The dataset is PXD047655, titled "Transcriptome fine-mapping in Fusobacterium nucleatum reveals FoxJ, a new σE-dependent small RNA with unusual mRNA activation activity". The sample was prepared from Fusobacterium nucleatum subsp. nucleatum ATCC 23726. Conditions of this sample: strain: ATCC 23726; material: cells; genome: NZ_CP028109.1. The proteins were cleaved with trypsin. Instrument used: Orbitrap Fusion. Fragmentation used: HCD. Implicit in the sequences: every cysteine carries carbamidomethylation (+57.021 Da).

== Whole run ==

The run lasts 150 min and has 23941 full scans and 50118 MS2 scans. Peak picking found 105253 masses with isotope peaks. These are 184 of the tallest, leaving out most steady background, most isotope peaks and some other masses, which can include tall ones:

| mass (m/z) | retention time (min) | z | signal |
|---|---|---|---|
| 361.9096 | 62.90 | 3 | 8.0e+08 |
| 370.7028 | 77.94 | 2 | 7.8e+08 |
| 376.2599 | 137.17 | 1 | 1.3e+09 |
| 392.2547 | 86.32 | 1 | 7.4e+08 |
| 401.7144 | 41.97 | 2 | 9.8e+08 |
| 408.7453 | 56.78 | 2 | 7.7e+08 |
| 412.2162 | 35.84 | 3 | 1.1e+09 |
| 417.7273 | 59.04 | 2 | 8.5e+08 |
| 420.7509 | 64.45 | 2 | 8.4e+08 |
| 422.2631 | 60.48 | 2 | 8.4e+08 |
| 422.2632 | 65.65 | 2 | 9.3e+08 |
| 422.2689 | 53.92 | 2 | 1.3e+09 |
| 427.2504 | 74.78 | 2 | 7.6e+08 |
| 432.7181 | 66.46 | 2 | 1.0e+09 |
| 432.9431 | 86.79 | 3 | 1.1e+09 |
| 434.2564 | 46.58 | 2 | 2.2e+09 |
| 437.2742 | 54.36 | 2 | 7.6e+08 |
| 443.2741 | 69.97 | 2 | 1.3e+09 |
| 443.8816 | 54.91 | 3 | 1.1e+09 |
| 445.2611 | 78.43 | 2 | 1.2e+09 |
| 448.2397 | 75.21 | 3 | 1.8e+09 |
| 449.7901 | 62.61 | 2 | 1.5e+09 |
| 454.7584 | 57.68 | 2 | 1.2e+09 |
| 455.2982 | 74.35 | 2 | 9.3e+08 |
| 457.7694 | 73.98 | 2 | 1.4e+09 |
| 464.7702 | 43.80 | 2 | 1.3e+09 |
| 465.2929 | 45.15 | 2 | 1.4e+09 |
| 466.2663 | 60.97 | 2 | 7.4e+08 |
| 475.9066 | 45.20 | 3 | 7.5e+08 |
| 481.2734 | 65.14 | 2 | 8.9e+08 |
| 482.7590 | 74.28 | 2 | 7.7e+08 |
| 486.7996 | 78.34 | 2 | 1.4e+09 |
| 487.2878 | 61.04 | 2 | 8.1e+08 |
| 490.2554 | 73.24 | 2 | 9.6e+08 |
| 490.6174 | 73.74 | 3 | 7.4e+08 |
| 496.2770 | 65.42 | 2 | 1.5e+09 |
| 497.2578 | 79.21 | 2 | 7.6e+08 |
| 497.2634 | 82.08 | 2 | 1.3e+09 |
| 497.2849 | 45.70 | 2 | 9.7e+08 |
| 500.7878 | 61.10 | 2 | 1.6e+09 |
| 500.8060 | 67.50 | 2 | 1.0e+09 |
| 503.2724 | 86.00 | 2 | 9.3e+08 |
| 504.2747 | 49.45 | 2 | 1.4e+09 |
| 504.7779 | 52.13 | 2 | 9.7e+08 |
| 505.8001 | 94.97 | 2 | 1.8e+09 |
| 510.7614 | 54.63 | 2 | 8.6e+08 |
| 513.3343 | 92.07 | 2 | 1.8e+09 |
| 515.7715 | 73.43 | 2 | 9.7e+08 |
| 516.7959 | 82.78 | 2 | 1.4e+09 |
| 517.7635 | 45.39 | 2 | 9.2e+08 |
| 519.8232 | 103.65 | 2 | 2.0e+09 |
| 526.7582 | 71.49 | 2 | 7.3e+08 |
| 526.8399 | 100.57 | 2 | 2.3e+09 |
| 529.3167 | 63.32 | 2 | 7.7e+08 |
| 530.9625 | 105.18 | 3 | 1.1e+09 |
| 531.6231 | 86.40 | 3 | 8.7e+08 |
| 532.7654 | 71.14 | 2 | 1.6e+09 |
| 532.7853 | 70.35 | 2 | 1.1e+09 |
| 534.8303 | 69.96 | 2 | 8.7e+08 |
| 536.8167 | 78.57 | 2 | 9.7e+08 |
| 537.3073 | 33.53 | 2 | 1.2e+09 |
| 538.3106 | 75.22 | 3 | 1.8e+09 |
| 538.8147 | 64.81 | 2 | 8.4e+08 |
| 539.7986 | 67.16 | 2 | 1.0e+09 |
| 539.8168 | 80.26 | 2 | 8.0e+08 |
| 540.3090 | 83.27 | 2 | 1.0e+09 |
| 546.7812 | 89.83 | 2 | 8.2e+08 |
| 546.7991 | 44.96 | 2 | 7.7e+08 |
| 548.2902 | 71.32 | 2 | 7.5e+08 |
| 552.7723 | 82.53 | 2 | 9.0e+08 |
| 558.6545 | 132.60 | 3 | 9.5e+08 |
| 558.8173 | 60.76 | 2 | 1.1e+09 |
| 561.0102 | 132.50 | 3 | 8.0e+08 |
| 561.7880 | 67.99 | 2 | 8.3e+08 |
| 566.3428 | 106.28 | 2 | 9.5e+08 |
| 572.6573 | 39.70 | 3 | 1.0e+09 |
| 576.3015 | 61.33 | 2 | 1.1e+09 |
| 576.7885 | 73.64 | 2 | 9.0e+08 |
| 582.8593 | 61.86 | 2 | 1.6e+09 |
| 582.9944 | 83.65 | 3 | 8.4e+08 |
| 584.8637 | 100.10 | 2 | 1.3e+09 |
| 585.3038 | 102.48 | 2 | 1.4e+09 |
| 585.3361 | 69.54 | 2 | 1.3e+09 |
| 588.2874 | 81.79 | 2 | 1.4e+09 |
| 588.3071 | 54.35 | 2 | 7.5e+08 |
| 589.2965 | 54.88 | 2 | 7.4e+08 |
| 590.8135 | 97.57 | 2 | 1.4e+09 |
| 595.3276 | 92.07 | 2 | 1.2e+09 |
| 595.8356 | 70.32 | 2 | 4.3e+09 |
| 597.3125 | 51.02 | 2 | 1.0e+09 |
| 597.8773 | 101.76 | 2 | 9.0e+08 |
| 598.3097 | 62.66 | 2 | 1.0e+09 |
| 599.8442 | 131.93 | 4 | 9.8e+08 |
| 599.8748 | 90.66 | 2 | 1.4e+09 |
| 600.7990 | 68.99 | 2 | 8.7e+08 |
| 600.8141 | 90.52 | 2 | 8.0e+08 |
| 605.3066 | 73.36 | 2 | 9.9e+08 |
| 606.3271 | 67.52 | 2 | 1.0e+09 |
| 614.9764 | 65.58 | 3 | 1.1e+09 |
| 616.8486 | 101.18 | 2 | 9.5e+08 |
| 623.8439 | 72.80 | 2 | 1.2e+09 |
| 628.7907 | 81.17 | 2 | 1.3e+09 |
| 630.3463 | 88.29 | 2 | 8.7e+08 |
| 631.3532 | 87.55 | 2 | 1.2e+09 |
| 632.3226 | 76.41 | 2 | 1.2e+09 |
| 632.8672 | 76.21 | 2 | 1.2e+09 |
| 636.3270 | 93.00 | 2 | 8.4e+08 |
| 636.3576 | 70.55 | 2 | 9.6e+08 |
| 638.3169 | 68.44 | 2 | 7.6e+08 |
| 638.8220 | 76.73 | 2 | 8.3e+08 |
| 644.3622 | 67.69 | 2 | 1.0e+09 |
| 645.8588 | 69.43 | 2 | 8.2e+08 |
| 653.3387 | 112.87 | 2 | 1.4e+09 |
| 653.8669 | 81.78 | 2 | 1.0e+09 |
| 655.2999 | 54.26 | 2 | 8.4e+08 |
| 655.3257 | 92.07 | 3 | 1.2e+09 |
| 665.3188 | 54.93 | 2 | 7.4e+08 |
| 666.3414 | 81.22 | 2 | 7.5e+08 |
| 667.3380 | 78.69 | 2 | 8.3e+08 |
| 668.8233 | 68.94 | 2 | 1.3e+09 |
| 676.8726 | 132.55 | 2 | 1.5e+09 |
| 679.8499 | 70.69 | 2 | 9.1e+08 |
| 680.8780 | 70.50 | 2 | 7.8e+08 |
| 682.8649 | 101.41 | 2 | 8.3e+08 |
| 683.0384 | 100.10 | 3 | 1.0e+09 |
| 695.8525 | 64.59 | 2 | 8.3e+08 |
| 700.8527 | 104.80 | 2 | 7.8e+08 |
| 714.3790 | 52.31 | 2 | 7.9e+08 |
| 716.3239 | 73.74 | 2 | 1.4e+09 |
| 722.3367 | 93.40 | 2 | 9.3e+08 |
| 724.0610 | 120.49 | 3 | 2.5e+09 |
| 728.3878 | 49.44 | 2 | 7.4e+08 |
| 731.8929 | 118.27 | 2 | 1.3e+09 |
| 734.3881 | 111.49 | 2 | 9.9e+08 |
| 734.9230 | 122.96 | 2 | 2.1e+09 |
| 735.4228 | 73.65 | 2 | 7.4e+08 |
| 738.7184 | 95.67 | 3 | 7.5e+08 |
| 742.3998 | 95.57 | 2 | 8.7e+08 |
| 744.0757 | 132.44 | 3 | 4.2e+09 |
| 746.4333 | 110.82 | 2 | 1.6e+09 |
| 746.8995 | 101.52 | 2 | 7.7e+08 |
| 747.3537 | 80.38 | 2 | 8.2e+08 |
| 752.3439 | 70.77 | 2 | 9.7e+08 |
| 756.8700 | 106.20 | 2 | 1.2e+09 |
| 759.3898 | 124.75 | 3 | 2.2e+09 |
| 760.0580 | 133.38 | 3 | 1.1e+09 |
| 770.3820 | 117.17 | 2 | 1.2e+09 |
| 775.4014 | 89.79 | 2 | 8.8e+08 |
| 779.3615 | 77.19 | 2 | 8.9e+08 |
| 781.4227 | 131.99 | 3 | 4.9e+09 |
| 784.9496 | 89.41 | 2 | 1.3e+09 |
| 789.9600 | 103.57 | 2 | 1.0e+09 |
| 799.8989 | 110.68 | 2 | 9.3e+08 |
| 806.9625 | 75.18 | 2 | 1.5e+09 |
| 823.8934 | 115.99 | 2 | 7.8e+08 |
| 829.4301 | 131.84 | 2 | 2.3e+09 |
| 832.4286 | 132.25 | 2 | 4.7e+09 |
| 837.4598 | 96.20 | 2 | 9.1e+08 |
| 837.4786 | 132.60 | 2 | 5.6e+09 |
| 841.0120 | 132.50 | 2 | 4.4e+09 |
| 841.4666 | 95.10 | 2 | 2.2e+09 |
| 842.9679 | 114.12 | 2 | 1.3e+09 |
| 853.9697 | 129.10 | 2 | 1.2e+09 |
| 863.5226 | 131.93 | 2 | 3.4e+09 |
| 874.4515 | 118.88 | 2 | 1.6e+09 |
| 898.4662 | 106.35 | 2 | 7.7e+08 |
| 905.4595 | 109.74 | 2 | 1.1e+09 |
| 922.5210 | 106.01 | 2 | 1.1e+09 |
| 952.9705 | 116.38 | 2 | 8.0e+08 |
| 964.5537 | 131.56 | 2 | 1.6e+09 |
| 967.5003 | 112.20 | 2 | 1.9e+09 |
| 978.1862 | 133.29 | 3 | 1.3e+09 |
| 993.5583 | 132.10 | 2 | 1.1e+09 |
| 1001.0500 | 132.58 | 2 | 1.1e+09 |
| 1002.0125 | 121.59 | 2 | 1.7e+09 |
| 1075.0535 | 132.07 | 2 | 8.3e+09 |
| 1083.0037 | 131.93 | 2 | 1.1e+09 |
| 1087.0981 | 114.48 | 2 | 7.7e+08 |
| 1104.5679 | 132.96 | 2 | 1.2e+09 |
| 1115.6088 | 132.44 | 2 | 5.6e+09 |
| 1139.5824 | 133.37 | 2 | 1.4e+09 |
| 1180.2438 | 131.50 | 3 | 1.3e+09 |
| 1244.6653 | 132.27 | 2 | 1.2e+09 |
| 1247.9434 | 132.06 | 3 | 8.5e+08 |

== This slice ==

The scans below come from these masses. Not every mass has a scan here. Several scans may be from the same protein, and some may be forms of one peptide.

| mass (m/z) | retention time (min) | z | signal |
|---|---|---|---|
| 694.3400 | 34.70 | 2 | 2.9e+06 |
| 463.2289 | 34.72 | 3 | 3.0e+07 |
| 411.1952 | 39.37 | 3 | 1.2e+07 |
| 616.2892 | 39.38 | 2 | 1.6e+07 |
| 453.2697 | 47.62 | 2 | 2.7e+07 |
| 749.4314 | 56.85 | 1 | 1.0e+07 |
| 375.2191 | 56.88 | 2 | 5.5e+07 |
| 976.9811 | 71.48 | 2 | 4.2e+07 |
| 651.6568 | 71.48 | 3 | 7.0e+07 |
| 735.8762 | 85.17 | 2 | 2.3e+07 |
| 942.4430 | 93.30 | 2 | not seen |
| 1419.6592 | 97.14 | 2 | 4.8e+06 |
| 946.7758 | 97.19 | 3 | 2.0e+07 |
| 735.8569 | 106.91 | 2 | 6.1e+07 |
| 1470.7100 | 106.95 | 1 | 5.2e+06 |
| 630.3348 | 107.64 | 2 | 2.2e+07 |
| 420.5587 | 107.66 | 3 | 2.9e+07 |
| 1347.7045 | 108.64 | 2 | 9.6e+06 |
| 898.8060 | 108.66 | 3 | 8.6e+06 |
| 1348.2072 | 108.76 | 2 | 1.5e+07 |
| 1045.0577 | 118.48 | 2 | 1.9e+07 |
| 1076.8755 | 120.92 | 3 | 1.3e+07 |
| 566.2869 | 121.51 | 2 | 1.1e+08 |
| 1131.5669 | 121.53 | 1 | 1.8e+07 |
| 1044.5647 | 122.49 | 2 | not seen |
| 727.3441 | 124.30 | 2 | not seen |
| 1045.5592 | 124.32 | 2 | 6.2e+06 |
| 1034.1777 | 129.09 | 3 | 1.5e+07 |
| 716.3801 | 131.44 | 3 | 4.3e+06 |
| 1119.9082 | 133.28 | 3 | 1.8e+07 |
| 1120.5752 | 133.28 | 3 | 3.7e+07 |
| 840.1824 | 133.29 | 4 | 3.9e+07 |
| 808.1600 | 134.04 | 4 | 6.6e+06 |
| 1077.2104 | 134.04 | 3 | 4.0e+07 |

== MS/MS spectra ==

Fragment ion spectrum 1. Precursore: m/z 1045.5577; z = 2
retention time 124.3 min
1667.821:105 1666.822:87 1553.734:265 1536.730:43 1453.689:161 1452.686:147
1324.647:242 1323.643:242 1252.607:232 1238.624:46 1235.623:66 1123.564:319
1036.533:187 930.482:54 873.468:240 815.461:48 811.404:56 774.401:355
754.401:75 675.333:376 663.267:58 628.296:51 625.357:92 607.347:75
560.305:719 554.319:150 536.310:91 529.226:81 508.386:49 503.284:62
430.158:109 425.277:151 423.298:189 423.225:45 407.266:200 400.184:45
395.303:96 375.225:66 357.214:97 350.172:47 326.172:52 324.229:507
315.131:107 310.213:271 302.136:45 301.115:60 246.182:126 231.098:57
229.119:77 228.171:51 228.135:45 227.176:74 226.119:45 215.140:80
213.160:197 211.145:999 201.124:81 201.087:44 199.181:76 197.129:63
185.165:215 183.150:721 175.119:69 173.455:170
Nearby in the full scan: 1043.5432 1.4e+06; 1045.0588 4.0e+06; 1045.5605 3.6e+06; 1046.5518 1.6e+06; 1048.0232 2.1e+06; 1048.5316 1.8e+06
Matches:
* VLPLLTEAQSYTVN(+0.98)GQEVK - 99%
Source protein: a variant or close relative of Uncharacterized protein (HMPREF0397_0878, D5RCE3)
Assignments:
246.182,y2
375.225,y3
503.284,y4
560.305,y5
675.333,y6
774.401,y7
1324.647,y12
1453.689,y13
1667.821,y15
213.160,b2
310.213,b3
423.298,b4
228.171,y2-H2O
357.214,y3-H2O
1536.730,y14-H2O
930.482,y17-H2O^2
185.165,a2
395.303,a4
301.115,int(N(+0.98)GQ)
302.136,int(TEA)
315.131,int(GQE)
324.229,int(LPL)
400.184,int(VN(+0.98)GQ)
425.277,int(PLLT)
430.158,int(N(+0.98)GQE)
554.319,int(PLLTE)
625.357,int(PLLTEA)

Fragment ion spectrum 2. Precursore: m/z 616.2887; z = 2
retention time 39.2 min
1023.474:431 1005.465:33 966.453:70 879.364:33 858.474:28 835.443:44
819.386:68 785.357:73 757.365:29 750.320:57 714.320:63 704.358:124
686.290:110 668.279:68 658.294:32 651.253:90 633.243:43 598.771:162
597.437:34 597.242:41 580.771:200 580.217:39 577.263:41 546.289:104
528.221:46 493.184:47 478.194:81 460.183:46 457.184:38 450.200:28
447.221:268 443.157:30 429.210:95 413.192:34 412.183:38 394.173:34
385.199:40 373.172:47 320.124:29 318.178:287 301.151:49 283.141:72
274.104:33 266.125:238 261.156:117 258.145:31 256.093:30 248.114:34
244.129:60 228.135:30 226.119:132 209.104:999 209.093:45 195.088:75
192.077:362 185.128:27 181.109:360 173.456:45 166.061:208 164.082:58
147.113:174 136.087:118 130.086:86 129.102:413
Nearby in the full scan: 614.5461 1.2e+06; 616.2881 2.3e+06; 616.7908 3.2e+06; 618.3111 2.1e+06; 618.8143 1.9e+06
Matches:
* AHGFDSAVEGNK - 99%
Source protein: Nicotinate phosphoribosyltransferase (pncB, D5RBZ8)
Assignments:
147.113,y1
261.156,y2
318.178,y3
447.221,y4
546.289,y5
704.358,y7
819.386,y8
966.453,y9
1023.474,y10
580.771,y11^2
209.104,b2
266.125,b3
413.192,b4
528.221,b5
686.290,b7
785.357,b8
129.102,y1-H2O
130.086,y1-NH3
244.129,y2-NH3
301.151,y3-NH3
429.210,y4-H2O
1005.465,y10-H2O
248.114,b3-H2O
597.242,b6-H2O
668.279,b7-H2O
181.109,a2
385.199,a4
658.294,a7
757.365,a8
195.088,int(HG)
256.093,int(DSA-H2O)
258.145,int(SAV)
274.104,int(DSA)
320.124,int(GFD)
373.172,int(DSAV)
457.184,int(HGFD)

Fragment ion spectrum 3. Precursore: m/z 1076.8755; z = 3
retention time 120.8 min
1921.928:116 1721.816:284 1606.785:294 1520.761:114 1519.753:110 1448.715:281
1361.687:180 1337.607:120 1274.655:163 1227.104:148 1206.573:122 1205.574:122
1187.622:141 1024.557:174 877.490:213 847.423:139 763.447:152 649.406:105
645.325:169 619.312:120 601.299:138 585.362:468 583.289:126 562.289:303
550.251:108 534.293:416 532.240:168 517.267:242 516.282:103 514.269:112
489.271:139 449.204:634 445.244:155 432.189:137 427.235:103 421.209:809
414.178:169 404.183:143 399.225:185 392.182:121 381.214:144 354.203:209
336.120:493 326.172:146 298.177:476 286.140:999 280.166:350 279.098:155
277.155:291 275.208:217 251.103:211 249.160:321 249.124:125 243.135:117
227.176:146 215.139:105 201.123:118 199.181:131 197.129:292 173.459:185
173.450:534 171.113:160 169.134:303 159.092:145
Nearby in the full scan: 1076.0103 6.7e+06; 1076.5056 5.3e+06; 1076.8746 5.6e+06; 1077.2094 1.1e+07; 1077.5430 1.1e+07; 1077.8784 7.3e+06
Matches:
* LGDYILTPVTFSSIDSASSSYFNNNFIKK - 99%
Source protein: Uncharacterized protein (HMPREF0397_0878, D5RCE3)
Assignments:
275.208,y2
649.406,y5
763.447,y6
877.490,y7
1024.557,y8
1187.622,y9
1274.655,y10
1361.687,y11
1448.715,y12
1519.753,y13
1606.785,y14
1721.816,y15
1921.928,y17
1227.104,y22^2
171.113,b2
286.140,b3
449.204,b4
562.289,b5
1520.761,y27-H2O^2
421.209,a4
534.293,a5
280.166,int(TPV-H2O)
298.177,int(TPV)
336.120,int(GDY)
392.182,int(DYI)
399.225,int(TPVT)
445.244,int(PVTF)
619.312,int(PVTFSS)

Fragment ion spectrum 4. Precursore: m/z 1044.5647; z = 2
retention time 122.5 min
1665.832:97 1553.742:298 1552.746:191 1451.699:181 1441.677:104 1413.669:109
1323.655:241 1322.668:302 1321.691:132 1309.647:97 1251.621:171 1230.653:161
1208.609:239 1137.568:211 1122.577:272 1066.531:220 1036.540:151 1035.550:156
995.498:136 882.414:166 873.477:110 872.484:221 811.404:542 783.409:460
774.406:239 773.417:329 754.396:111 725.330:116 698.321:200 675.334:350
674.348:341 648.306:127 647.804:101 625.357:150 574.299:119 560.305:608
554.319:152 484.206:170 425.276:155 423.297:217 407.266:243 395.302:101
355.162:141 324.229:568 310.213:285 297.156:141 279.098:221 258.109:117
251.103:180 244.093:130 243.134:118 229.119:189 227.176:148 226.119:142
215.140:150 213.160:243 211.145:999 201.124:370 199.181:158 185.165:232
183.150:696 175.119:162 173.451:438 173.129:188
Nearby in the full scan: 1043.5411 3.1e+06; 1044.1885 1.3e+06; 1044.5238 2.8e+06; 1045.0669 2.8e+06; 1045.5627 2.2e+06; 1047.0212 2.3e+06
Matches:
* VLPLLTEAESYVVNGQEVK - 99%
Source protein: Uncharacterized protein (HMPREF0397_0878, D5RCE3)
Assignments:
560.305,y5
674.348,y6
773.417,y7
872.484,y8
1035.550,y9
1122.577,y10
1251.621,y11
1322.668,y12
1451.699,y13
1552.746,y14
1665.832,y15
213.160,b2
310.213,b3
423.297,b4
185.165,a2
395.302,a4
324.229,int(LPL)
425.276,int(PLLT)
554.319,int(PLLTE)
625.357,int(PLLTEA)
1553.742,y14 iso1

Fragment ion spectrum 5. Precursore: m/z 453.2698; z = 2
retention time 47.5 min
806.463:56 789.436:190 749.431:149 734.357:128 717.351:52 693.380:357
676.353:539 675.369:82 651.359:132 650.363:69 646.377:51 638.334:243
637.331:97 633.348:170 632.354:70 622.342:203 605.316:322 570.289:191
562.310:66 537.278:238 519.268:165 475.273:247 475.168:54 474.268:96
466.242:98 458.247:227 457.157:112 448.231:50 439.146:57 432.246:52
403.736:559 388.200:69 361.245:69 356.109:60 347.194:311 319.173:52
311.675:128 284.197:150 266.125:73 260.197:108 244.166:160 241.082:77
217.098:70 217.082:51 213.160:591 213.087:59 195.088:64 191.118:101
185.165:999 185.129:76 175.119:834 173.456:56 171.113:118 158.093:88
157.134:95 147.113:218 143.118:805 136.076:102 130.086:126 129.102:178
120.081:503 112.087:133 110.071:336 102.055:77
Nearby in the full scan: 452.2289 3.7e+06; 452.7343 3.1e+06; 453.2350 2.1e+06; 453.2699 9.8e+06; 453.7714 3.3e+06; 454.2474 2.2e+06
Matches:
* VLAFGSRR - 98%
Source protein: Nicotinate phosphoribosyltransferase (pncB, D5RBZ8)
Assignments:
175.119,y1
475.273,y4
622.342,y5
311.675,y5^2
693.380,y6
347.194,y6^2
806.463,y7
403.736,y7^2
213.160,b2
284.197,b3
158.093,y1-NH3
458.247,y4-NH3
605.316,y5-NH3
675.369,y6-H2O
676.353,y6-NH3
789.436,y7-NH3
185.165,a2
157.134,int(LA-CO)
185.129,int(LA)
448.231,int(FGSR)
112.087,imm. R-NH3
120.081,imm. F

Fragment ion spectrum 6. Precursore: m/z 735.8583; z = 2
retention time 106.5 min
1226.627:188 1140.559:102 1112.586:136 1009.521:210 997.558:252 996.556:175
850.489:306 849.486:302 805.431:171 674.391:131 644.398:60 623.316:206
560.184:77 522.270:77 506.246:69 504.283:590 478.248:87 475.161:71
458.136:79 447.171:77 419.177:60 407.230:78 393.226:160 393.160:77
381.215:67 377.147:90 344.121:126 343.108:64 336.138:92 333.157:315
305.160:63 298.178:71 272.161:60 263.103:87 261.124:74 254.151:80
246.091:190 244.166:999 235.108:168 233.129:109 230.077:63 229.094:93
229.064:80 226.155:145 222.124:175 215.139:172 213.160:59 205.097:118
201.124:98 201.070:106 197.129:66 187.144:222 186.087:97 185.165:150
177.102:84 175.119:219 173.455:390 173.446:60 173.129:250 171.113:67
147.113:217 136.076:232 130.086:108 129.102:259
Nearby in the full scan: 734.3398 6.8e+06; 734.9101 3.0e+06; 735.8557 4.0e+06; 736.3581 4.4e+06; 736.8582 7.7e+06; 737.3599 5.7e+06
Matches:
* MNNDFILTEFAR - 99%
Source protein: Nicotinate phosphoribosyltransferase (pncB, D5RBZ8)
Assignments:
175.119,y1
393.226,y3
522.270,y4
623.316,y5
849.486,y7
996.556,y8
246.091,b2
475.161,b4
229.064,b2-NH3
343.108,b3-NH3
458.136,b4-NH3
850.489,y7 iso1

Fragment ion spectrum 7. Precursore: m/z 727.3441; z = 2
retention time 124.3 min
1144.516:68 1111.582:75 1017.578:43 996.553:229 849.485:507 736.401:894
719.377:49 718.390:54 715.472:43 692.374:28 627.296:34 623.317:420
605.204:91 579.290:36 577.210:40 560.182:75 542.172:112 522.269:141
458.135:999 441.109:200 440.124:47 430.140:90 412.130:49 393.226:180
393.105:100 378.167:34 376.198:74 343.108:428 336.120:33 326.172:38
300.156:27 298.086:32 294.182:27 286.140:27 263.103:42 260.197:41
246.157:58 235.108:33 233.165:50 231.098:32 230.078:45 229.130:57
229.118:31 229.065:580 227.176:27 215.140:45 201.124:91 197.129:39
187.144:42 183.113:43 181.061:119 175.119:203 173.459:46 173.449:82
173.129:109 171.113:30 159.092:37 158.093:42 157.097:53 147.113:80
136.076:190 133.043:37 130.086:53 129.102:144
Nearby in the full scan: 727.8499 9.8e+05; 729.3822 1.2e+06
Against scan 6, the neutral mass is about 17.03 Da lighter. Shared peaks include scan 6's y1, y3, y4, y5, y7 and y8. Shifted by that mass: scan 6's b2 to 229.065, b4 to 458.135.
Matches:
* MN(-17.03)NDFILTEFAR - 70%
Source protein: Nicotinate phosphoribosyltransferase (pncB, D5RBZ8), if the peptide is right
Assignments:
175.119,y1
246.157,y2
393.226,y3
522.269,y4
623.317,y5
736.401,y6
849.485,y7
996.553,y8
1111.582,y9
229.065,b2
343.108,b3
458.135,b4
605.204,b5
158.093,y1-NH3
229.130,y2-NH3
376.198,y3-NH3
718.390,y6-H2O
719.377,y6-NH3
440.124,b4-H2O
441.109,b4-NH3
430.140,a4
577.210,a5
187.144,int(LT-CO)
197.129,int(LT-H2O)
215.140,int(LT)
227.176,int(IL)
230.078,int(ND)
231.098,int(TE)
235.108,int(DF-CO)
263.103,int(DF)
378.167,int(TEF)

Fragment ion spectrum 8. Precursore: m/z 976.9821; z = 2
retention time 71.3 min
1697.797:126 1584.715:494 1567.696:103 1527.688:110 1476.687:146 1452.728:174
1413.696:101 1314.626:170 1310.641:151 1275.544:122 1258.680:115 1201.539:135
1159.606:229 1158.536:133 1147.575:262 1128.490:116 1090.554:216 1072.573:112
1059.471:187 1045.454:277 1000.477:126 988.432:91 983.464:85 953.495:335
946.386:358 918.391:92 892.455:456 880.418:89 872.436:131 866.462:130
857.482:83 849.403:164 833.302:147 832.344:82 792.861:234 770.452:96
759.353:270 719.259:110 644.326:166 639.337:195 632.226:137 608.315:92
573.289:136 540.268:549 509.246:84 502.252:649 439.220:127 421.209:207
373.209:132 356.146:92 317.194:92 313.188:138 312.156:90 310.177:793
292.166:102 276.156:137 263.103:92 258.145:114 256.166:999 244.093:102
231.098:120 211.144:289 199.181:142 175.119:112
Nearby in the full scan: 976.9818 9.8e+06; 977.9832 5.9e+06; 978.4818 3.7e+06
Matches:
* AAIIGGCYGHSNLVTEYK - 99%
Source protein: Nicotinate phosphoribosyltransferase (pncB, D5RBZ8)
Assignments:
310.177,y2
439.220,y3
540.268,y4
639.337,y5
866.462,y7
953.495,y8
1090.554,y9
1147.575,y10
1310.641,y11
1527.688,y13
1584.715,y14
792.861,y14^2
1697.797,y15
849.403,y15^2
256.166,b3
1000.477,b10
1201.539,b12
1314.626,b13
1413.696,b14
292.166,y2-H2O
421.209,y3-H2O
1567.696,y14-NH3
231.098,int(TE)

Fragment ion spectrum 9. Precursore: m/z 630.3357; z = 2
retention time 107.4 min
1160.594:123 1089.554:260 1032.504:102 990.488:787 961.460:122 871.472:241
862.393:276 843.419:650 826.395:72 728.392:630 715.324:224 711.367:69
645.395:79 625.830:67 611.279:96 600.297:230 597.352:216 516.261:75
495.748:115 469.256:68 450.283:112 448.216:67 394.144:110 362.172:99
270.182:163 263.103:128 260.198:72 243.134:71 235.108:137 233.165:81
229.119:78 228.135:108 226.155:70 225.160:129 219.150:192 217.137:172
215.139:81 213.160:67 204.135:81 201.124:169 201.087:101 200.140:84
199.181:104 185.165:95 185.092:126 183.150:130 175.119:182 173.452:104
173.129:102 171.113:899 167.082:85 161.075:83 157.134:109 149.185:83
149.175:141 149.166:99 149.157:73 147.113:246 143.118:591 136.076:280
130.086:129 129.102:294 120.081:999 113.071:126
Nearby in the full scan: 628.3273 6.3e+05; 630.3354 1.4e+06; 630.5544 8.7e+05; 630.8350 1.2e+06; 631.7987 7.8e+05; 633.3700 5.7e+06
Matches:
* VAVFDMFFRK - 99%
Source protein: Nicotinate phosphoribosyltransferase (pncB, D5RBZ8)
Assignments:
147.113,y1
450.283,y3
597.352,y4
728.392,y5
843.419,y6
990.488,y7
495.748,y7^2
1089.554,y8
1160.594,y9
171.113,b2
270.182,b3
129.102,y1-H2O
130.086,y1-NH3
711.367,y5-NH3
826.395,y6-NH3
143.118,a2
235.108,int(FD-CO)
263.103,int(FD)
362.172,int(VFD)
394.144,int(FDM)
120.081,imm. F

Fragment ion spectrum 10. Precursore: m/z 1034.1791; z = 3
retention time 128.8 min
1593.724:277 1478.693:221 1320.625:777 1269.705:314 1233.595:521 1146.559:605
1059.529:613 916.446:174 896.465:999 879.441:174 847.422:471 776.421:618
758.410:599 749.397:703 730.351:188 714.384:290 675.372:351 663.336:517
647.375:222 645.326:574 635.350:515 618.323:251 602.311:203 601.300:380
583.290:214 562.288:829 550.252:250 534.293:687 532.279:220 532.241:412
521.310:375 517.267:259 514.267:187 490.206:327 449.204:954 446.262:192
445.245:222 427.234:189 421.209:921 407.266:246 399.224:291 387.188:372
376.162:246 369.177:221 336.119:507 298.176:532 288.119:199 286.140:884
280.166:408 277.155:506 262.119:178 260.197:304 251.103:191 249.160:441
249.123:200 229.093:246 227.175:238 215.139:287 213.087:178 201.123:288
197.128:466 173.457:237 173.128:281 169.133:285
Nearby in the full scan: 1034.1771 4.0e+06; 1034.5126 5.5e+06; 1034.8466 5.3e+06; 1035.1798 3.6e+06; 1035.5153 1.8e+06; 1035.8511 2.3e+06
Compared with scan 3, the neutral mass is about 128.09 Da lighter. The peaks in common include that scan's b3, b4 and b5. Shifted by that mass: that scan's y5 to 521.310 (y4 here), y6 to 635.350 (y5 here), y7 to 749.397 (y6 here), y8 to 896.465 (y7 here), y9 to 1059.529 (y8 here).
Matches:
* LGDYILTPVTFSSIDSASSSYFNNNFIK - 99%
Source protein: Uncharacterized protein (HMPREF0397_0878, D5RCE3)
Assignments:
260.197,y2
407.266,y3
521.310,y4
635.350,y5
749.397,y6
896.465,y7
1059.529,y8
1146.559,y9
1233.595,y10
1320.625,y11
1478.693,y13
1593.724,y14
286.140,b3
449.204,b4
562.288,b5
675.372,b6
776.421,b7
618.323,y5-NH3
879.441,y7-NH3
758.410,b7-H2O
421.209,a4
534.293,a5
647.375,a6
169.133,int(PV-CO)
173.128,int(VT-CO)
197.128,int(PV)
201.123,int(VT)
215.139,int(LT)
227.175,int(IL)
229.093,int(NN)
249.123,int(TF)
249.160,int(YI-CO)
251.103,int(SY)
262.119,int(FN)
277.155,int(YI)
280.166,int(TPV-H2O)
298.176,int(TPV)
336.119,int(GDY)
376.162,int(FNN)
387.188,int(IDSA)
399.224,int(TPVT)
445.245,int(PVTF)
490.206,int(FNNN)
532.279,int(PVTFS)

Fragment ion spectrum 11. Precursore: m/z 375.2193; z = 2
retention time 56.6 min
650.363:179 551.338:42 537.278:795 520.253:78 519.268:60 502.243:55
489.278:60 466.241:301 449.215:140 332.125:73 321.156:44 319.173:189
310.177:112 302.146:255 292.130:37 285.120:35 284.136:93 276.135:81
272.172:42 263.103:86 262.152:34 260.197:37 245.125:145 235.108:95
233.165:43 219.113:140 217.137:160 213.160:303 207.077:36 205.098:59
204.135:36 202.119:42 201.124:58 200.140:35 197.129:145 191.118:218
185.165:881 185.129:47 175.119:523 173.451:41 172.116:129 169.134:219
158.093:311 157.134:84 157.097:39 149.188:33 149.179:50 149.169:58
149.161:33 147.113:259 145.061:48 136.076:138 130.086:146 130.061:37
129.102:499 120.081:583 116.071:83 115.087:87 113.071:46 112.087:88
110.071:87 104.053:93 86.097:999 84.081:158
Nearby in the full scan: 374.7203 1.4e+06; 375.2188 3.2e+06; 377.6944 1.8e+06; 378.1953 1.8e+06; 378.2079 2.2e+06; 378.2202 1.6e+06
Relative to scan 5, this peptide measures about 156.10 Da lighter. Shared peaks include scan 5's b2 and y1. Moved by the same mass: scan 5's y4 to 319.173 (y3 here), y5 to 466.241 (y4 here), y6 to 537.278 (y5 here), y7 to 650.363 (y6 here).
Matches:
* VLAFGSR - 99%
Source protein: Nicotinate phosphoribosyltransferase (pncB, D5RBZ8)
Assignments:
175.119,y1
262.152,y2
319.173,y3
466.241,y4
537.278,y5
650.363,y6
213.160,b2
158.093,y1-NH3
245.125,y2-NH3
302.146,y3-NH3
449.215,y4-NH3
519.268,y5-H2O
520.253,y5-NH3
185.165,a2
145.061,int(GS)
157.134,int(LA-CO)
185.129,int(LA)
191.118,int(AF-CO)
205.098,int(FG)
219.113,int(AF)
276.135,int(AFG)
292.130,int(FGS)
86.097,imm. L/I
112.087,imm. R-NH3
120.081,imm. F

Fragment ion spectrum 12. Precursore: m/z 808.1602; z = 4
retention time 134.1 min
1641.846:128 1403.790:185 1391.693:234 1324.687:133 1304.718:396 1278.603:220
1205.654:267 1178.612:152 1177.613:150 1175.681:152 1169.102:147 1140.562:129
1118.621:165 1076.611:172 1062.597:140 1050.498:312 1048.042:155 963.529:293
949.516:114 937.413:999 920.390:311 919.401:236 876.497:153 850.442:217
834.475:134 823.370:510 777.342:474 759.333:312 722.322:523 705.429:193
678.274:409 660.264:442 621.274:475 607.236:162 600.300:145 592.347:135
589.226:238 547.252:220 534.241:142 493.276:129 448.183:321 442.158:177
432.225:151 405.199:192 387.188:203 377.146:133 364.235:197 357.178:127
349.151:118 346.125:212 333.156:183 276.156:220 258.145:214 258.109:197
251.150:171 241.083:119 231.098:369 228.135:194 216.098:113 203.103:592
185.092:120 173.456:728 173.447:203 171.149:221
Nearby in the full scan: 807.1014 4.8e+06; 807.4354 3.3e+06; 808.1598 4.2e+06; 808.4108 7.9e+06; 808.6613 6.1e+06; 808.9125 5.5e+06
Matches:
* TEDGGFAVVSGVQEVIHLIEVLNTTSEEEK - 99%
Source protein: Nicotinate phosphoribosyltransferase (pncB, D5RBZ8)
Assignments:
276.156,y2
405.199,y3
203.103,y3^2
534.241,y4
621.274,y5
722.322,y6
823.370,y7
937.413,y8
1050.498,y9
1278.603,y11
1391.693,y12
1641.846,y14
1177.613,y21^2
231.098,b2
346.125,b3
607.236,b6
678.274,b7
777.342,b8
258.145,y2-H2O
387.188,y3-H2O
919.401,y8-H2O
920.390,y8-NH3
1169.102,y21-NH3^2
442.158,b5-H2O
589.226,b6-H2O
660.264,b7-H2O
759.333,b8-H2O
216.098,int(NT)
228.135,int(VQ)
251.150,int(IH)
258.109,int(QE)
333.156,int(GGFA)
357.178,int(VQE)
364.235,int(IHL)
377.146,int(DGGF)
493.276,int(HLIE)

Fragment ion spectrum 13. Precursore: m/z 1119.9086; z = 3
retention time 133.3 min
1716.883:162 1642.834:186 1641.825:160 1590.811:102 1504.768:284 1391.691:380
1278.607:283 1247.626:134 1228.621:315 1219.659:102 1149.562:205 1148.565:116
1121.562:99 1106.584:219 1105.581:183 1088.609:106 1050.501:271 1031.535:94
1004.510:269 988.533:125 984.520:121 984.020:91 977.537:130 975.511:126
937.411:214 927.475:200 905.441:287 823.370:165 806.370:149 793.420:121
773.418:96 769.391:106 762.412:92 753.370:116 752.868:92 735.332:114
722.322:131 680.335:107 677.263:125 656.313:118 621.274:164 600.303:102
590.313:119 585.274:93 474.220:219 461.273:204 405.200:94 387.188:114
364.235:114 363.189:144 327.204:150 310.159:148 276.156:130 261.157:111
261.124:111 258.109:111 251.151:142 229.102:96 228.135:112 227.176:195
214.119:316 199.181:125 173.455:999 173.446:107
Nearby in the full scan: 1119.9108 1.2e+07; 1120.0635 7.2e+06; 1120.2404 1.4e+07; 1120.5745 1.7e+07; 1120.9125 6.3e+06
Relative to scan 12, this peptide measures about 128.09 Da heavier. Recurring here: scan 12's y5, y6, y7, y8, y9, y11, y12 and y14. Shifted by that mass: that scan's b3 to 474.220 (b4 here), b6 to 735.332 (b7 here), b7 to 806.370 (b8 here), b8 to 905.441 (b9 here).
Matches:
* KTEDGGFAVVSGVQEVIHLIEVLNTTSEEEK - 99%
Source protein: Nicotinate phosphoribosyltransferase (pncB, D5RBZ8)
Assignments:
276.156,y2
405.200,y3
621.274,y5
722.322,y6
823.370,y7
937.411,y8
1050.501,y9
1149.562,y10
1278.607,y11
1391.691,y12
1504.768,y13
1641.825,y14
1105.581,y19^2
474.220,b4
735.332,b7
806.370,b8
905.441,b9
1004.510,b10
1148.565,b12
1247.626,b13
752.868,b15^2
1716.883,b17
927.475,b18^2
984.020,b19^2
387.188,y3-H2O
229.102,b4-NH3^2
975.511,b19-NH3^2
199.181,int(LI-CO)
227.176,int(LI)
228.135,int(VQ)
251.151,int(IH)
258.109,int(QE)
327.204,int(VLN)
364.235,int(IHL)
753.370,b15^2 iso1
984.520,b19^2 iso1
1642.834,y14 iso1

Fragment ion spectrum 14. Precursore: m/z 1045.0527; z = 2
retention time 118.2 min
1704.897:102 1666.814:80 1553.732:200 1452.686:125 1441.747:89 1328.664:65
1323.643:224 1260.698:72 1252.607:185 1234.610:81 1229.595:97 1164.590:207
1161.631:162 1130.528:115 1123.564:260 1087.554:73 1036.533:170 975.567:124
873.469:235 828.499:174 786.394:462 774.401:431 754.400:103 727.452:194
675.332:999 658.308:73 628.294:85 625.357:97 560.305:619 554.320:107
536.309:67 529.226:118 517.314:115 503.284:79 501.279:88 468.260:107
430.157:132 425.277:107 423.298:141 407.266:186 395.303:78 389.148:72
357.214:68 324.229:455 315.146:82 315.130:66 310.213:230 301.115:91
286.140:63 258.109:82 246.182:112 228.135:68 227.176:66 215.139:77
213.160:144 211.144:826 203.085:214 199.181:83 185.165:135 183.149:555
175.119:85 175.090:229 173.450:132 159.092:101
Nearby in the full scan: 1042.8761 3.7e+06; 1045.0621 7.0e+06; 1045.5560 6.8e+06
Relative to scan 4, the neutral mass is about 0.98 Da heavier. Recurring here: scan 4's b2, b3, b4 and y5. Moved by the same mass: scan 4's y6 to 675.332, y7 to 774.401, y8 to 873.469, y9 to 1036.533, y10 to 1123.564.
Matches:
* VLPLLTEAESYVVN(+0.98)GQEVK - 99%
Source protein: Uncharacterized protein (HMPREF0397_0878, D5RCE3)
Assignments:
246.182,y2
503.284,y4
560.305,y5
675.332,y6
774.401,y7
873.469,y8
1036.533,y9
1123.564,y10
1252.607,y11
1323.643,y12
1452.686,y13
1553.732,y14
1666.814,y15
213.160,b2
310.213,b3
423.298,b4
357.214,y3-H2O
658.308,y6-NH3
185.165,a2
395.303,a4
183.149,int(LP-CO)
199.181,int(LL-CO)
211.144,int(LP)
215.139,int(LT)
227.176,int(LL)
258.109,int(QE)
301.115,int(N(+0.98)GQ)
315.130,int(GQE)
324.229,int(LPL)
425.277,int(PLLT)
430.157,int(N(+0.98)GQE)
554.320,int(PLLTE)
625.357,int(PLLTEA)

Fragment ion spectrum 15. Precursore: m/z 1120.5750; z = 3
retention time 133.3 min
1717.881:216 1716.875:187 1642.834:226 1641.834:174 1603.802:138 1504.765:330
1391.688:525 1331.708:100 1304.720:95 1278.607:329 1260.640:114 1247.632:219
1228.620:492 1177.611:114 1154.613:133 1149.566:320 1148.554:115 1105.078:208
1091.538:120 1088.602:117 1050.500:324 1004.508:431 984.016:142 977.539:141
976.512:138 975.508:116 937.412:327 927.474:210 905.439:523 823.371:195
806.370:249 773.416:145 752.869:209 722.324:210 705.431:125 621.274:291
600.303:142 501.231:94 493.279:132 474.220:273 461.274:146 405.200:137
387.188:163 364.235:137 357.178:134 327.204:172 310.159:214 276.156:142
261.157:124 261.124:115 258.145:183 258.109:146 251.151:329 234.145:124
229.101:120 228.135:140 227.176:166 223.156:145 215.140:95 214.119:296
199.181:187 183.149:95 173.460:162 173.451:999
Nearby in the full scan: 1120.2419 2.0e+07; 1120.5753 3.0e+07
Matches:
* KTEDGGFAVVSGVQEVIHLIEVLNTTSEEEK isolated at M+2 - 99%
Source protein: Nicotinate phosphoribosyltransferase (pncB, D5RBZ8)
Assignments:
276.156,y2
405.200,y3
621.274,y5
722.324,y6
823.371,y7
937.412,y8
1050.500,y9
1149.566,y10
1278.607,y11
1391.688,y12
1504.765,y13
1641.834,y14
1177.611,y21^2
474.220,b4
806.370,b8
905.439,b9
1004.508,b10
1091.538,b11
1148.554,b12
1247.632,b13
752.869,b15^2
1603.802,b16
1716.875,b17
927.474,b18^2
984.016,b19^2
1105.078,b21^2
1154.613,b22^2
258.145,y2-H2O
387.188,y3-H2O
229.101,b4-NH3^2
975.508,b19-NH3^2
976.512,a10
199.181,int(LI-CO)
223.156,int(IH-CO)
227.176,int(LI)
228.135,int(VQ)
251.151,int(IH)
258.109,int(QE)
327.204,int(VLN)
357.178,int(VQE)
364.235,int(IHL)
493.279,int(HLIE)
1642.834,y14 iso1
1717.881,b17 iso1

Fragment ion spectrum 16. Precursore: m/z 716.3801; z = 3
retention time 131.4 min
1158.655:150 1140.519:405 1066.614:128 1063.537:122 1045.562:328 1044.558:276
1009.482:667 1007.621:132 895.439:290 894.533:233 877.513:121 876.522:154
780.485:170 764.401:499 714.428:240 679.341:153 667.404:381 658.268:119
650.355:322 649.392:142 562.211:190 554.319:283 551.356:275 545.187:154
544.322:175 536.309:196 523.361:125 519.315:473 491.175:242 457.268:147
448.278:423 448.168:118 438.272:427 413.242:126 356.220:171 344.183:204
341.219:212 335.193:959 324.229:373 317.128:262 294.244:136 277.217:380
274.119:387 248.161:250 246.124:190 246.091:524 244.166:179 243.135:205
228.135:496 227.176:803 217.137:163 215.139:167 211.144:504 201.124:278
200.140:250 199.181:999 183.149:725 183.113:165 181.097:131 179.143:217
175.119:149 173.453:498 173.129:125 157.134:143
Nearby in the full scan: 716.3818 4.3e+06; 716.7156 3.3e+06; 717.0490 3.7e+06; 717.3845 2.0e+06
Matches:
* ILETPILNIMNMNMAISTK - 99%
Source protein: Nicotinate phosphoribosyltransferase (pncB, D5RBZ8)
Assignments:
248.161,y2
335.193,y3
448.278,y4
519.315,y5
650.355,y6
764.401,y7
895.439,y8
1009.482,y9
1140.519,y10
227.176,b2
356.220,b3
457.268,b4
554.319,b5
667.404,b6
780.485,b7
894.533,b8
1007.621,b9
536.309,b5-H2O
649.392,b6-H2O
876.522,b8-H2O
877.513,b8-NH3
199.181,a2
173.129,int(IS-CO)
183.113,int(IS-H2O)
183.149,int(PI-CO)
200.140,int(LN-CO)
201.124,int(IS)
211.144,int(PI)
215.139,int(LE-CO)
228.135,int(LN)
243.135,int(LE)
246.091,int(MN)
317.128,int(NMA)
324.229,int(PIL)
341.219,int(ILN)
344.183,int(LET)
438.272,int(PILN)
448.168,int(MNMA)
491.175,int(MNMN)
551.356,int(PILNI)

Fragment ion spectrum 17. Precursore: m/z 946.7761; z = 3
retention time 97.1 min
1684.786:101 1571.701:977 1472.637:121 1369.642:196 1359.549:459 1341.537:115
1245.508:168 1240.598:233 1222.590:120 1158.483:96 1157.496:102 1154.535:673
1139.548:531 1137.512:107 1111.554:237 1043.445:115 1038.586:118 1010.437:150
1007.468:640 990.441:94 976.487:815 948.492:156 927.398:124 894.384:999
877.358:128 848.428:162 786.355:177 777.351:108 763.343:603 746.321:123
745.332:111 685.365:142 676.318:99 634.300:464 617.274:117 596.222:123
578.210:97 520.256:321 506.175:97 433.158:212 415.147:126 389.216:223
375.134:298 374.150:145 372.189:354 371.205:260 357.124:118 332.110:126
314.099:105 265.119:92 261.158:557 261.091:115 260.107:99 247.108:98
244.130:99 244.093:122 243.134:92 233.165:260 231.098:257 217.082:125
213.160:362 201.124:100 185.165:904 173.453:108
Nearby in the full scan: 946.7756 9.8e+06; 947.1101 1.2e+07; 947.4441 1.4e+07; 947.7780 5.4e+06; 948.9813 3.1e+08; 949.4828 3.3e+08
Matches:
* VINSDRYQYTESDIFLMENMQNK - 99%
Source protein: Nicotinate phosphoribosyltransferase (pncB, D5RBZ8)
Assignments:
261.158,y2
389.216,y3
520.256,y4
634.300,y5
763.343,y6
894.384,y7
1007.468,y8
1154.535,y9
213.160,b2
685.365,b6
848.428,b7
976.487,b8
1139.548,b9
1240.598,b10
1369.642,b11
1571.701,b13
786.355,b13^2
1684.786,b14
244.130,y2-NH3
371.205,y3-H2O
372.189,y3-NH3
617.274,y5-NH3
745.332,y6-H2O
746.321,y6-NH3
877.358,y7-NH3
990.441,y8-NH3
1137.512,y9-NH3
1222.590,b10-H2O
676.318,b11-H2O^2
777.351,b13-H2O^2
185.165,a2
948.492,a8
1111.554,a9
217.082,int(ES)
231.098,int(TE)
244.093,int(EN)
247.108,int(YT-H2O)
260.107,int(MQ)
261.091,int(ME)
265.119,int(YT)
314.099,int(ESD-H2O)
332.110,int(ESD)
357.124,int(MEN-H2O)
374.150,int(NMQ)
375.134,int(MEN)
433.158,int(TESD)
506.175,int(MENM)

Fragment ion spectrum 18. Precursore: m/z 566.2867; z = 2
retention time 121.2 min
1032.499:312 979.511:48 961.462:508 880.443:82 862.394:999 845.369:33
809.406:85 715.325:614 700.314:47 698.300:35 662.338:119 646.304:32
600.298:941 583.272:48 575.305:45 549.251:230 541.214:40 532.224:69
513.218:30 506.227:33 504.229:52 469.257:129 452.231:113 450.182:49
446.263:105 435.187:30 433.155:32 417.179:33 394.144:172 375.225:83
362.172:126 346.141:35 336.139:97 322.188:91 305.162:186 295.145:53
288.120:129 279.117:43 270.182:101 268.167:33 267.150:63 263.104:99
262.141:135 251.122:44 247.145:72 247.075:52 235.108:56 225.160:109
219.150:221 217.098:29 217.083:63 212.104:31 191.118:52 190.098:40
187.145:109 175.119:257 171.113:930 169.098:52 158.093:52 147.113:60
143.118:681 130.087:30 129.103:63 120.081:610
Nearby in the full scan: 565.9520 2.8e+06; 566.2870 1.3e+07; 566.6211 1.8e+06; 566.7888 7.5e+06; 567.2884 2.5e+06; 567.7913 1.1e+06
Compared with scan 9, this peptide measures about 128.10 Da lighter. Shared peaks include that scan's b2 and b3. Moved by the same mass: that scan's y3 to 322.188 (y2 here), y4 to 469.257 (y3 here), y5 to 600.298 (y4 here), y6 to 715.325 (y5 here), y7 to 862.394 (y6 here).
Matches:
* VAVFDMFFR - 99%
Source protein: Nicotinate phosphoribosyltransferase (pncB, D5RBZ8)
Assignments:
175.119,y1
322.188,y2
469.257,y3
600.298,y4
715.325,y5
862.394,y6
961.462,y7
1032.499,y8
171.113,b2
270.182,b3
158.093,y1-NH3
305.162,y2-NH3
452.231,y3-NH3
583.272,y4-NH3
698.300,y5-NH3
845.369,y6-NH3
143.118,a2
219.150,int(VF-CO)
235.108,int(FD-CO)
247.075,int(DM)
247.145,int(VF)
251.122,int(MF-CO)
263.104,int(FD)
267.150,int(FF-CO)
279.117,int(MF)
295.145,int(FF)
362.172,int(VFD)
394.144,int(FDM)
541.214,int(FDMF)
120.081,imm. F
Likely interfering peptide: MGFVNPAVAFSEALDK [z=3] - y1 147.113, y2 262.141, b3 336.139, y3 375.225, y4 446.263, b5 549.251, y5 575.305, b6 646.304, y6 662.338, y7 809.406, y8 880.443, y9 979.511

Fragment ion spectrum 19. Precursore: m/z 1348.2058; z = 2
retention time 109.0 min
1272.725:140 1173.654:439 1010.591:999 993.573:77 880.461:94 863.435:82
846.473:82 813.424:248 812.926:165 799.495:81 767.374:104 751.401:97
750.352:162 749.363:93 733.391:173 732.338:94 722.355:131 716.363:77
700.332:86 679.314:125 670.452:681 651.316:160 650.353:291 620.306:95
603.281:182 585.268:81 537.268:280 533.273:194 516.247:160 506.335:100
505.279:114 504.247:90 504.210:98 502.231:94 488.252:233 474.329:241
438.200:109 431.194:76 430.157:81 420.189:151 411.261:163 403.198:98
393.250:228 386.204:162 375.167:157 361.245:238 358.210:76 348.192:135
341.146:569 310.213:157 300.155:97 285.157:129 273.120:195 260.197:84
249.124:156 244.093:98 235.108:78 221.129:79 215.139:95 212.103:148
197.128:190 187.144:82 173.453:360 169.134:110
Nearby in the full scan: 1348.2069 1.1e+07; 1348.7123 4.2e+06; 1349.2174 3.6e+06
Matches:
* FTGNLYAIQDGEIVYPNEPVITIK isolated at M+1 - 90%
Source protein: Nicotinate phosphoribosyltransferase (pncB, D5RBZ8)
Assignments:
260.197,y2
361.245,y3
474.329,y4
670.452,y6
799.495,y7
1010.591,y9
1173.654,y10
1272.725,y11
249.124,b2
420.189,b4
533.273,b5
767.374,b7
880.461,b8
993.573,y9-NH3
516.247,b5-NH3
679.314,b6-NH3
749.363,b7-H2O
750.352,b7-NH3
863.435,b8-NH3
221.129,a2
505.279,a5
169.134,int(PV-CO)
187.144,int(IT-CO)
197.128,int(PV)
212.103,int(PN)
215.139,int(IT)
235.108,int(YA)
244.093,int(QD)
273.120,int(TGN)
285.157,int(GNL)
300.155,int(GEI)
310.213,int(PVI)
341.146,int(PNE)
348.192,int(LYA)
375.167,int(YPN)
386.204,int(TGNL)
411.261,int(PVIT)
430.157,int(QDGE)
438.200,int(PNEP)
504.210,int(YPNE)
537.268,int(PNEPV)
650.353,int(PNEPVI)

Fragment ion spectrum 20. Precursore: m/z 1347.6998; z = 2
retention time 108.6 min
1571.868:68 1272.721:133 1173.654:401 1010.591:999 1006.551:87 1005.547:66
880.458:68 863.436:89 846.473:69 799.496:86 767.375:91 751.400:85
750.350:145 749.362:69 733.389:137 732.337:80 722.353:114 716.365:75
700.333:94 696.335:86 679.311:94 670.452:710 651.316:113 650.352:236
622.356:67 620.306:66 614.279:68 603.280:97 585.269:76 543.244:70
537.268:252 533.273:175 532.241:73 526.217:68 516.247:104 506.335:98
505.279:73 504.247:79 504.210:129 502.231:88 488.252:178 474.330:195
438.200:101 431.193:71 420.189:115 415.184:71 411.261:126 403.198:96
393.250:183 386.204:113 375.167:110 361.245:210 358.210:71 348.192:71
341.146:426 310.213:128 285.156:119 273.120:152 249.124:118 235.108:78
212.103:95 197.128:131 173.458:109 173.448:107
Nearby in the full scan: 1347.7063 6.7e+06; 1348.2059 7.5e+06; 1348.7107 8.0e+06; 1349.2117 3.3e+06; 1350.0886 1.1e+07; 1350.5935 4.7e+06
Matches:
* FTGNLYAIQDGEIVYPNEPVITIK - 99%
Source protein: Nicotinate phosphoribosyltransferase (pncB, D5RBZ8)
Assignments:
361.245,y3
474.330,y4
670.452,y6
799.496,y7
1010.591,y9
1173.654,y10
1272.721,y11
1571.868,y14
249.124,b2
420.189,b4
533.273,b5
696.335,b6
767.375,b7
880.458,b8
516.247,b5-NH3
679.311,b6-NH3
749.362,b7-H2O
750.350,b7-NH3
863.436,b8-NH3
505.279,a5
197.128,int(PV)
212.103,int(PN)
235.108,int(YA)
273.120,int(TGN)
285.156,int(GNL)
310.213,int(PVI)
341.146,int(PNE)
348.192,int(LYA)
375.167,int(YPN)
386.204,int(TGNL)
411.261,int(PVIT)
415.184,int(DGEI)
438.200,int(PNEP)
504.210,int(YPNE)
537.268,int(PNEPV)
650.352,int(PNEPVI)

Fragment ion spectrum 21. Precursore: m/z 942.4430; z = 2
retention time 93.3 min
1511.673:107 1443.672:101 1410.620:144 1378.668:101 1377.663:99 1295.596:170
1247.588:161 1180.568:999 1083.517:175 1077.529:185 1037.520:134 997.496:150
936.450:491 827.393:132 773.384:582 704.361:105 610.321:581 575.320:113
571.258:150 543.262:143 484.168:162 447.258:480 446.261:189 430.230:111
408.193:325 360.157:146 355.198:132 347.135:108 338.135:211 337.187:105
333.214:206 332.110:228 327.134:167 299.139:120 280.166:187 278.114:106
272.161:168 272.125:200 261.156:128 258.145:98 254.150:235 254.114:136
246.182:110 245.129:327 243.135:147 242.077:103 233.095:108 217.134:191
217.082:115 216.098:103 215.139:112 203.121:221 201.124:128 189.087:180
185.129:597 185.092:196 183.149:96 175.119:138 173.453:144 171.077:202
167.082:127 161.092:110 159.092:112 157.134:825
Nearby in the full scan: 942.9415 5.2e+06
Matches:
* ALSTTDDPFYYYNSVK - 99%
Source protein: Uncharacterized protein (HMPREF0397_0878, D5RCE3)
Assignments:
246.182,y2
333.214,y3
447.258,y4
610.321,y5
773.384,y6
936.450,y7
1083.517,y8
1180.568,y9
1295.596,y10
1410.620,y11
1511.673,y12
185.129,b2
272.161,b3
430.230,y4-NH3
254.150,b3-H2O
355.198,b4-H2O
157.134,a2
161.092,int(ST-CO)
171.077,int(ST-H2O)
189.087,int(ST)
201.124,int(LS)
217.082,int(TD)
217.134,int(PF-CO)
245.129,int(PF)
278.114,int(YN)
299.139,int(YY-CO)
327.134,int(YY)
332.110,int(TDD)
360.157,int(DPF)
408.193,int(PFY)
571.258,int(PFYY)

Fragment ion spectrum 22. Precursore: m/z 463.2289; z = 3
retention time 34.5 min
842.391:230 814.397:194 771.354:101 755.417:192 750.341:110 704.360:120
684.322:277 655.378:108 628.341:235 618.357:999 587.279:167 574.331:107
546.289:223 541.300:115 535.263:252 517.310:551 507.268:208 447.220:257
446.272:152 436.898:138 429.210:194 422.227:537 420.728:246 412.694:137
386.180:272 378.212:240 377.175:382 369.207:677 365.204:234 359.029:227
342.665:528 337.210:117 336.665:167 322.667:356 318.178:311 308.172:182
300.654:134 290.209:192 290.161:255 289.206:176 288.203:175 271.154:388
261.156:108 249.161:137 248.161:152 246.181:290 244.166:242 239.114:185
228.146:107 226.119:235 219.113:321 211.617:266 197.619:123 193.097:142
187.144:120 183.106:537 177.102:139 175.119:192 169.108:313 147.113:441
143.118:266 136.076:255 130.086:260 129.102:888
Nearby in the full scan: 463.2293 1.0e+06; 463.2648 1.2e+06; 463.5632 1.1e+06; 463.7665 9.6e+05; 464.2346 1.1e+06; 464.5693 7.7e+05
Relative to scan 2, this peptide measures about 156.10 Da heavier. The peaks in common include that scan's y1, y2, y3, y4, y5 and y7. Moved by the same mass: scan 2's b2 to 365.204 (b3 here), b3 to 422.227 (b4 here), b5 to 684.322 (b6 here), b7 to 842.391 (b8 here).
Matches:
* RAHGFDSAVEGNK - 99%
Source protein: Nicotinate phosphoribosyltransferase (pncB, D5RBZ8)
Assignments:
147.113,y1
261.156,y2
318.178,y3
447.220,y4
546.289,y5
704.360,y7
228.146,b2
365.204,b3
183.106,b3^2
422.227,b4
211.617,b4^2
684.322,b6
342.665,b6^2
771.354,b7
386.180,b7^2
842.391,b8
129.102,y1-H2O
130.086,y1-NH3
429.210,y4-H2O
300.654,y6-NH3^2
377.175,b7-H2O^2
412.694,b8-H2O^2
337.210,a3
814.397,a8

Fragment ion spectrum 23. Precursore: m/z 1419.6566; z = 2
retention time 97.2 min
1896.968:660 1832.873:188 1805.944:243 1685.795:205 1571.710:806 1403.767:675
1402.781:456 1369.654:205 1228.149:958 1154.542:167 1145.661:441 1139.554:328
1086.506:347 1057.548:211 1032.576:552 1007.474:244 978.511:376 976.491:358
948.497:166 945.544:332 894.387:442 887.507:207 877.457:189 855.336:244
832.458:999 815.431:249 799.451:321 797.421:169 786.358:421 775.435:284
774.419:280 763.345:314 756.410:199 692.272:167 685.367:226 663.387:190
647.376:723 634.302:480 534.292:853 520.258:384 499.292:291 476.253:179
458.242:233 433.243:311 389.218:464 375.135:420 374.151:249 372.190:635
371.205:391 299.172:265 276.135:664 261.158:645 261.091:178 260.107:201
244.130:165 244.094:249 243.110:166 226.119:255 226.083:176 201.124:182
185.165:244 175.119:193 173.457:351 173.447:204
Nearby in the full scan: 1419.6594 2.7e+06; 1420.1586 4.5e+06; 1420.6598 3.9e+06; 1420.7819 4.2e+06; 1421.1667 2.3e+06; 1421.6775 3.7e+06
Same neutral mass as scan 17, at another charge and at about the same time. Shared peaks include that scan's y2, y3, y4, y5, y6, y7, y8 and y9.
Matches:
* VINSDRYQYTESDIFLMENMQNK - 99%
Source protein: Nicotinate phosphoribosyltransferase (pncB, D5RBZ8)
Assignments:
261.158,y2
389.218,y3
520.258,y4
634.302,y5
763.345,y6
894.387,y7
1007.474,y8
1154.542,y9
685.367,b6
976.491,b8
1139.554,b9
1369.654,b11
1571.710,b13
786.358,b13^2
244.130,y2-NH3
371.205,y3-H2O
372.190,y3-NH3
185.165,a2
948.497,a8
374.151,int(NMQ)
375.135,int(MEN)

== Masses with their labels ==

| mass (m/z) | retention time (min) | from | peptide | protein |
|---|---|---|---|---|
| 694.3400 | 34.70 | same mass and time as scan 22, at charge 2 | RAHGFDSAVEGNK | pncB |
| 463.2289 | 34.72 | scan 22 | RAHGFDSAVEGNK | pncB |
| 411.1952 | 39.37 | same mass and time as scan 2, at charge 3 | AHGFDSAVEGNK | pncB |
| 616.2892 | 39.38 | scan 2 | AHGFDSAVEGNK | pncB |
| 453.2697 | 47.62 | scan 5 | VLAFGSRR | pncB |
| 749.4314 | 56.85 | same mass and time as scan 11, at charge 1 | VLAFGSR | pncB |
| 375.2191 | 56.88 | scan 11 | VLAFGSR | pncB |
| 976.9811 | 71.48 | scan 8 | AAIIGGCYGHSNLVTEYK | pncB |
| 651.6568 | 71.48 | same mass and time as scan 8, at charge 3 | AAIIGGCYGHSNLVTEYK | pncB |
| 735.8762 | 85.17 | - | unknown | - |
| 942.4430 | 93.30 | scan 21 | ALSTTDDPFYYYNSVK | Uncharacterized protein (D5RCE3) |
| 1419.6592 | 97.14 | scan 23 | VINSDRYQYTESDIFLMENMQNK | pncB |
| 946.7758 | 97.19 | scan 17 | VINSDRYQYTESDIFLMENMQNK | pncB |
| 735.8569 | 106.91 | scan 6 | MNNDFILTEFAR | pncB |
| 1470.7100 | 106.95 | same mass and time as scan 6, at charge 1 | MNNDFILTEFAR | pncB |
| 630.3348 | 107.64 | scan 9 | VAVFDMFFRK | pncB |
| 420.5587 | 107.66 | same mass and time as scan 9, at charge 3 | VAVFDMFFRK | pncB |
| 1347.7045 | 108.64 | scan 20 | FTGNLYAIQDGEIVYPNEPVITIK | pncB |
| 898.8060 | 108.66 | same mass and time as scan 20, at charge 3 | FTGNLYAIQDGEIVYPNEPVITIK | pncB |
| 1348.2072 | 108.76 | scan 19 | FTGNLYAIQDGEIVYPNEPVITIK isolated at M+1 | pncB |
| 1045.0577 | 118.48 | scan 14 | VLPLLTEAESYVVN(+0.98)GQEVK | Uncharacterized protein (D5RCE3) |
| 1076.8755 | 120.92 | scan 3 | LGDYILTPVTFSSIDSASSSYFNNNFIKK | Uncharacterized protein (D5RCE3) |
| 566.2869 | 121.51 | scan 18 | VAVFDMFFR | pncB |
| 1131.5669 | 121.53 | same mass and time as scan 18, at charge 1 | VAVFDMFFR | pncB |
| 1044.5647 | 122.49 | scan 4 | VLPLLTEAESYVVNGQEVK | Uncharacterized protein (D5RCE3) |
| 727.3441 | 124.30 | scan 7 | MN(-17.03)NDFILTEFAR (uncertain) | pncB, if the peptide is right |
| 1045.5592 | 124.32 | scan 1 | VLPLLTEAQSYTVN(+0.98)GQEVK | a variant or close relative of Uncharacterized protein (D5RCE3) |
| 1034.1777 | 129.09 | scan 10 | LGDYILTPVTFSSIDSASSSYFNNNFIK | Uncharacterized protein (D5RCE3) |
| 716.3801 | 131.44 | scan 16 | ILETPILNIMNMNMAISTK | pncB |
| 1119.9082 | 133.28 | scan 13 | KTEDGGFAVVSGVQEVIHLIEVLNTTSEEEK | pncB |
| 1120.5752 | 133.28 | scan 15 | KTEDGGFAVVSGVQEVIHLIEVLNTTSEEEK isolated at M+2 | pncB |
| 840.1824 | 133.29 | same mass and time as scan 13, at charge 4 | KTEDGGFAVVSGVQEVIHLIEVLNTTSEEEK | pncB |
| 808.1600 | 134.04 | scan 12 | TEDGGFAVVSGVQEVIHLIEVLNTTSEEEK | pncB |
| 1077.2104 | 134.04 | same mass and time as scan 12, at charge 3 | TEDGGFAVVSGVQEVIHLIEVLNTTSEEEK | pncB |

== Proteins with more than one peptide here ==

- Scans 1, 3, 4, 10, 14 and 21: 5 peptides of Uncharacterized protein (HMPREF0397_0878, D5RCE3) or of its close relatives.
- Scans 2, 5, 6, 8, 9, 11, 12, 13, 15, 16, 17, 18, 19, 20, 22 and 23: 13 peptides of Nicotinate phosphoribosyltransferase (pncB, D5RBZ8). These scans cover residues 1-75, 97-120, 128-146 and 159-196 of its 501 residues. Scan 7 may belong here too.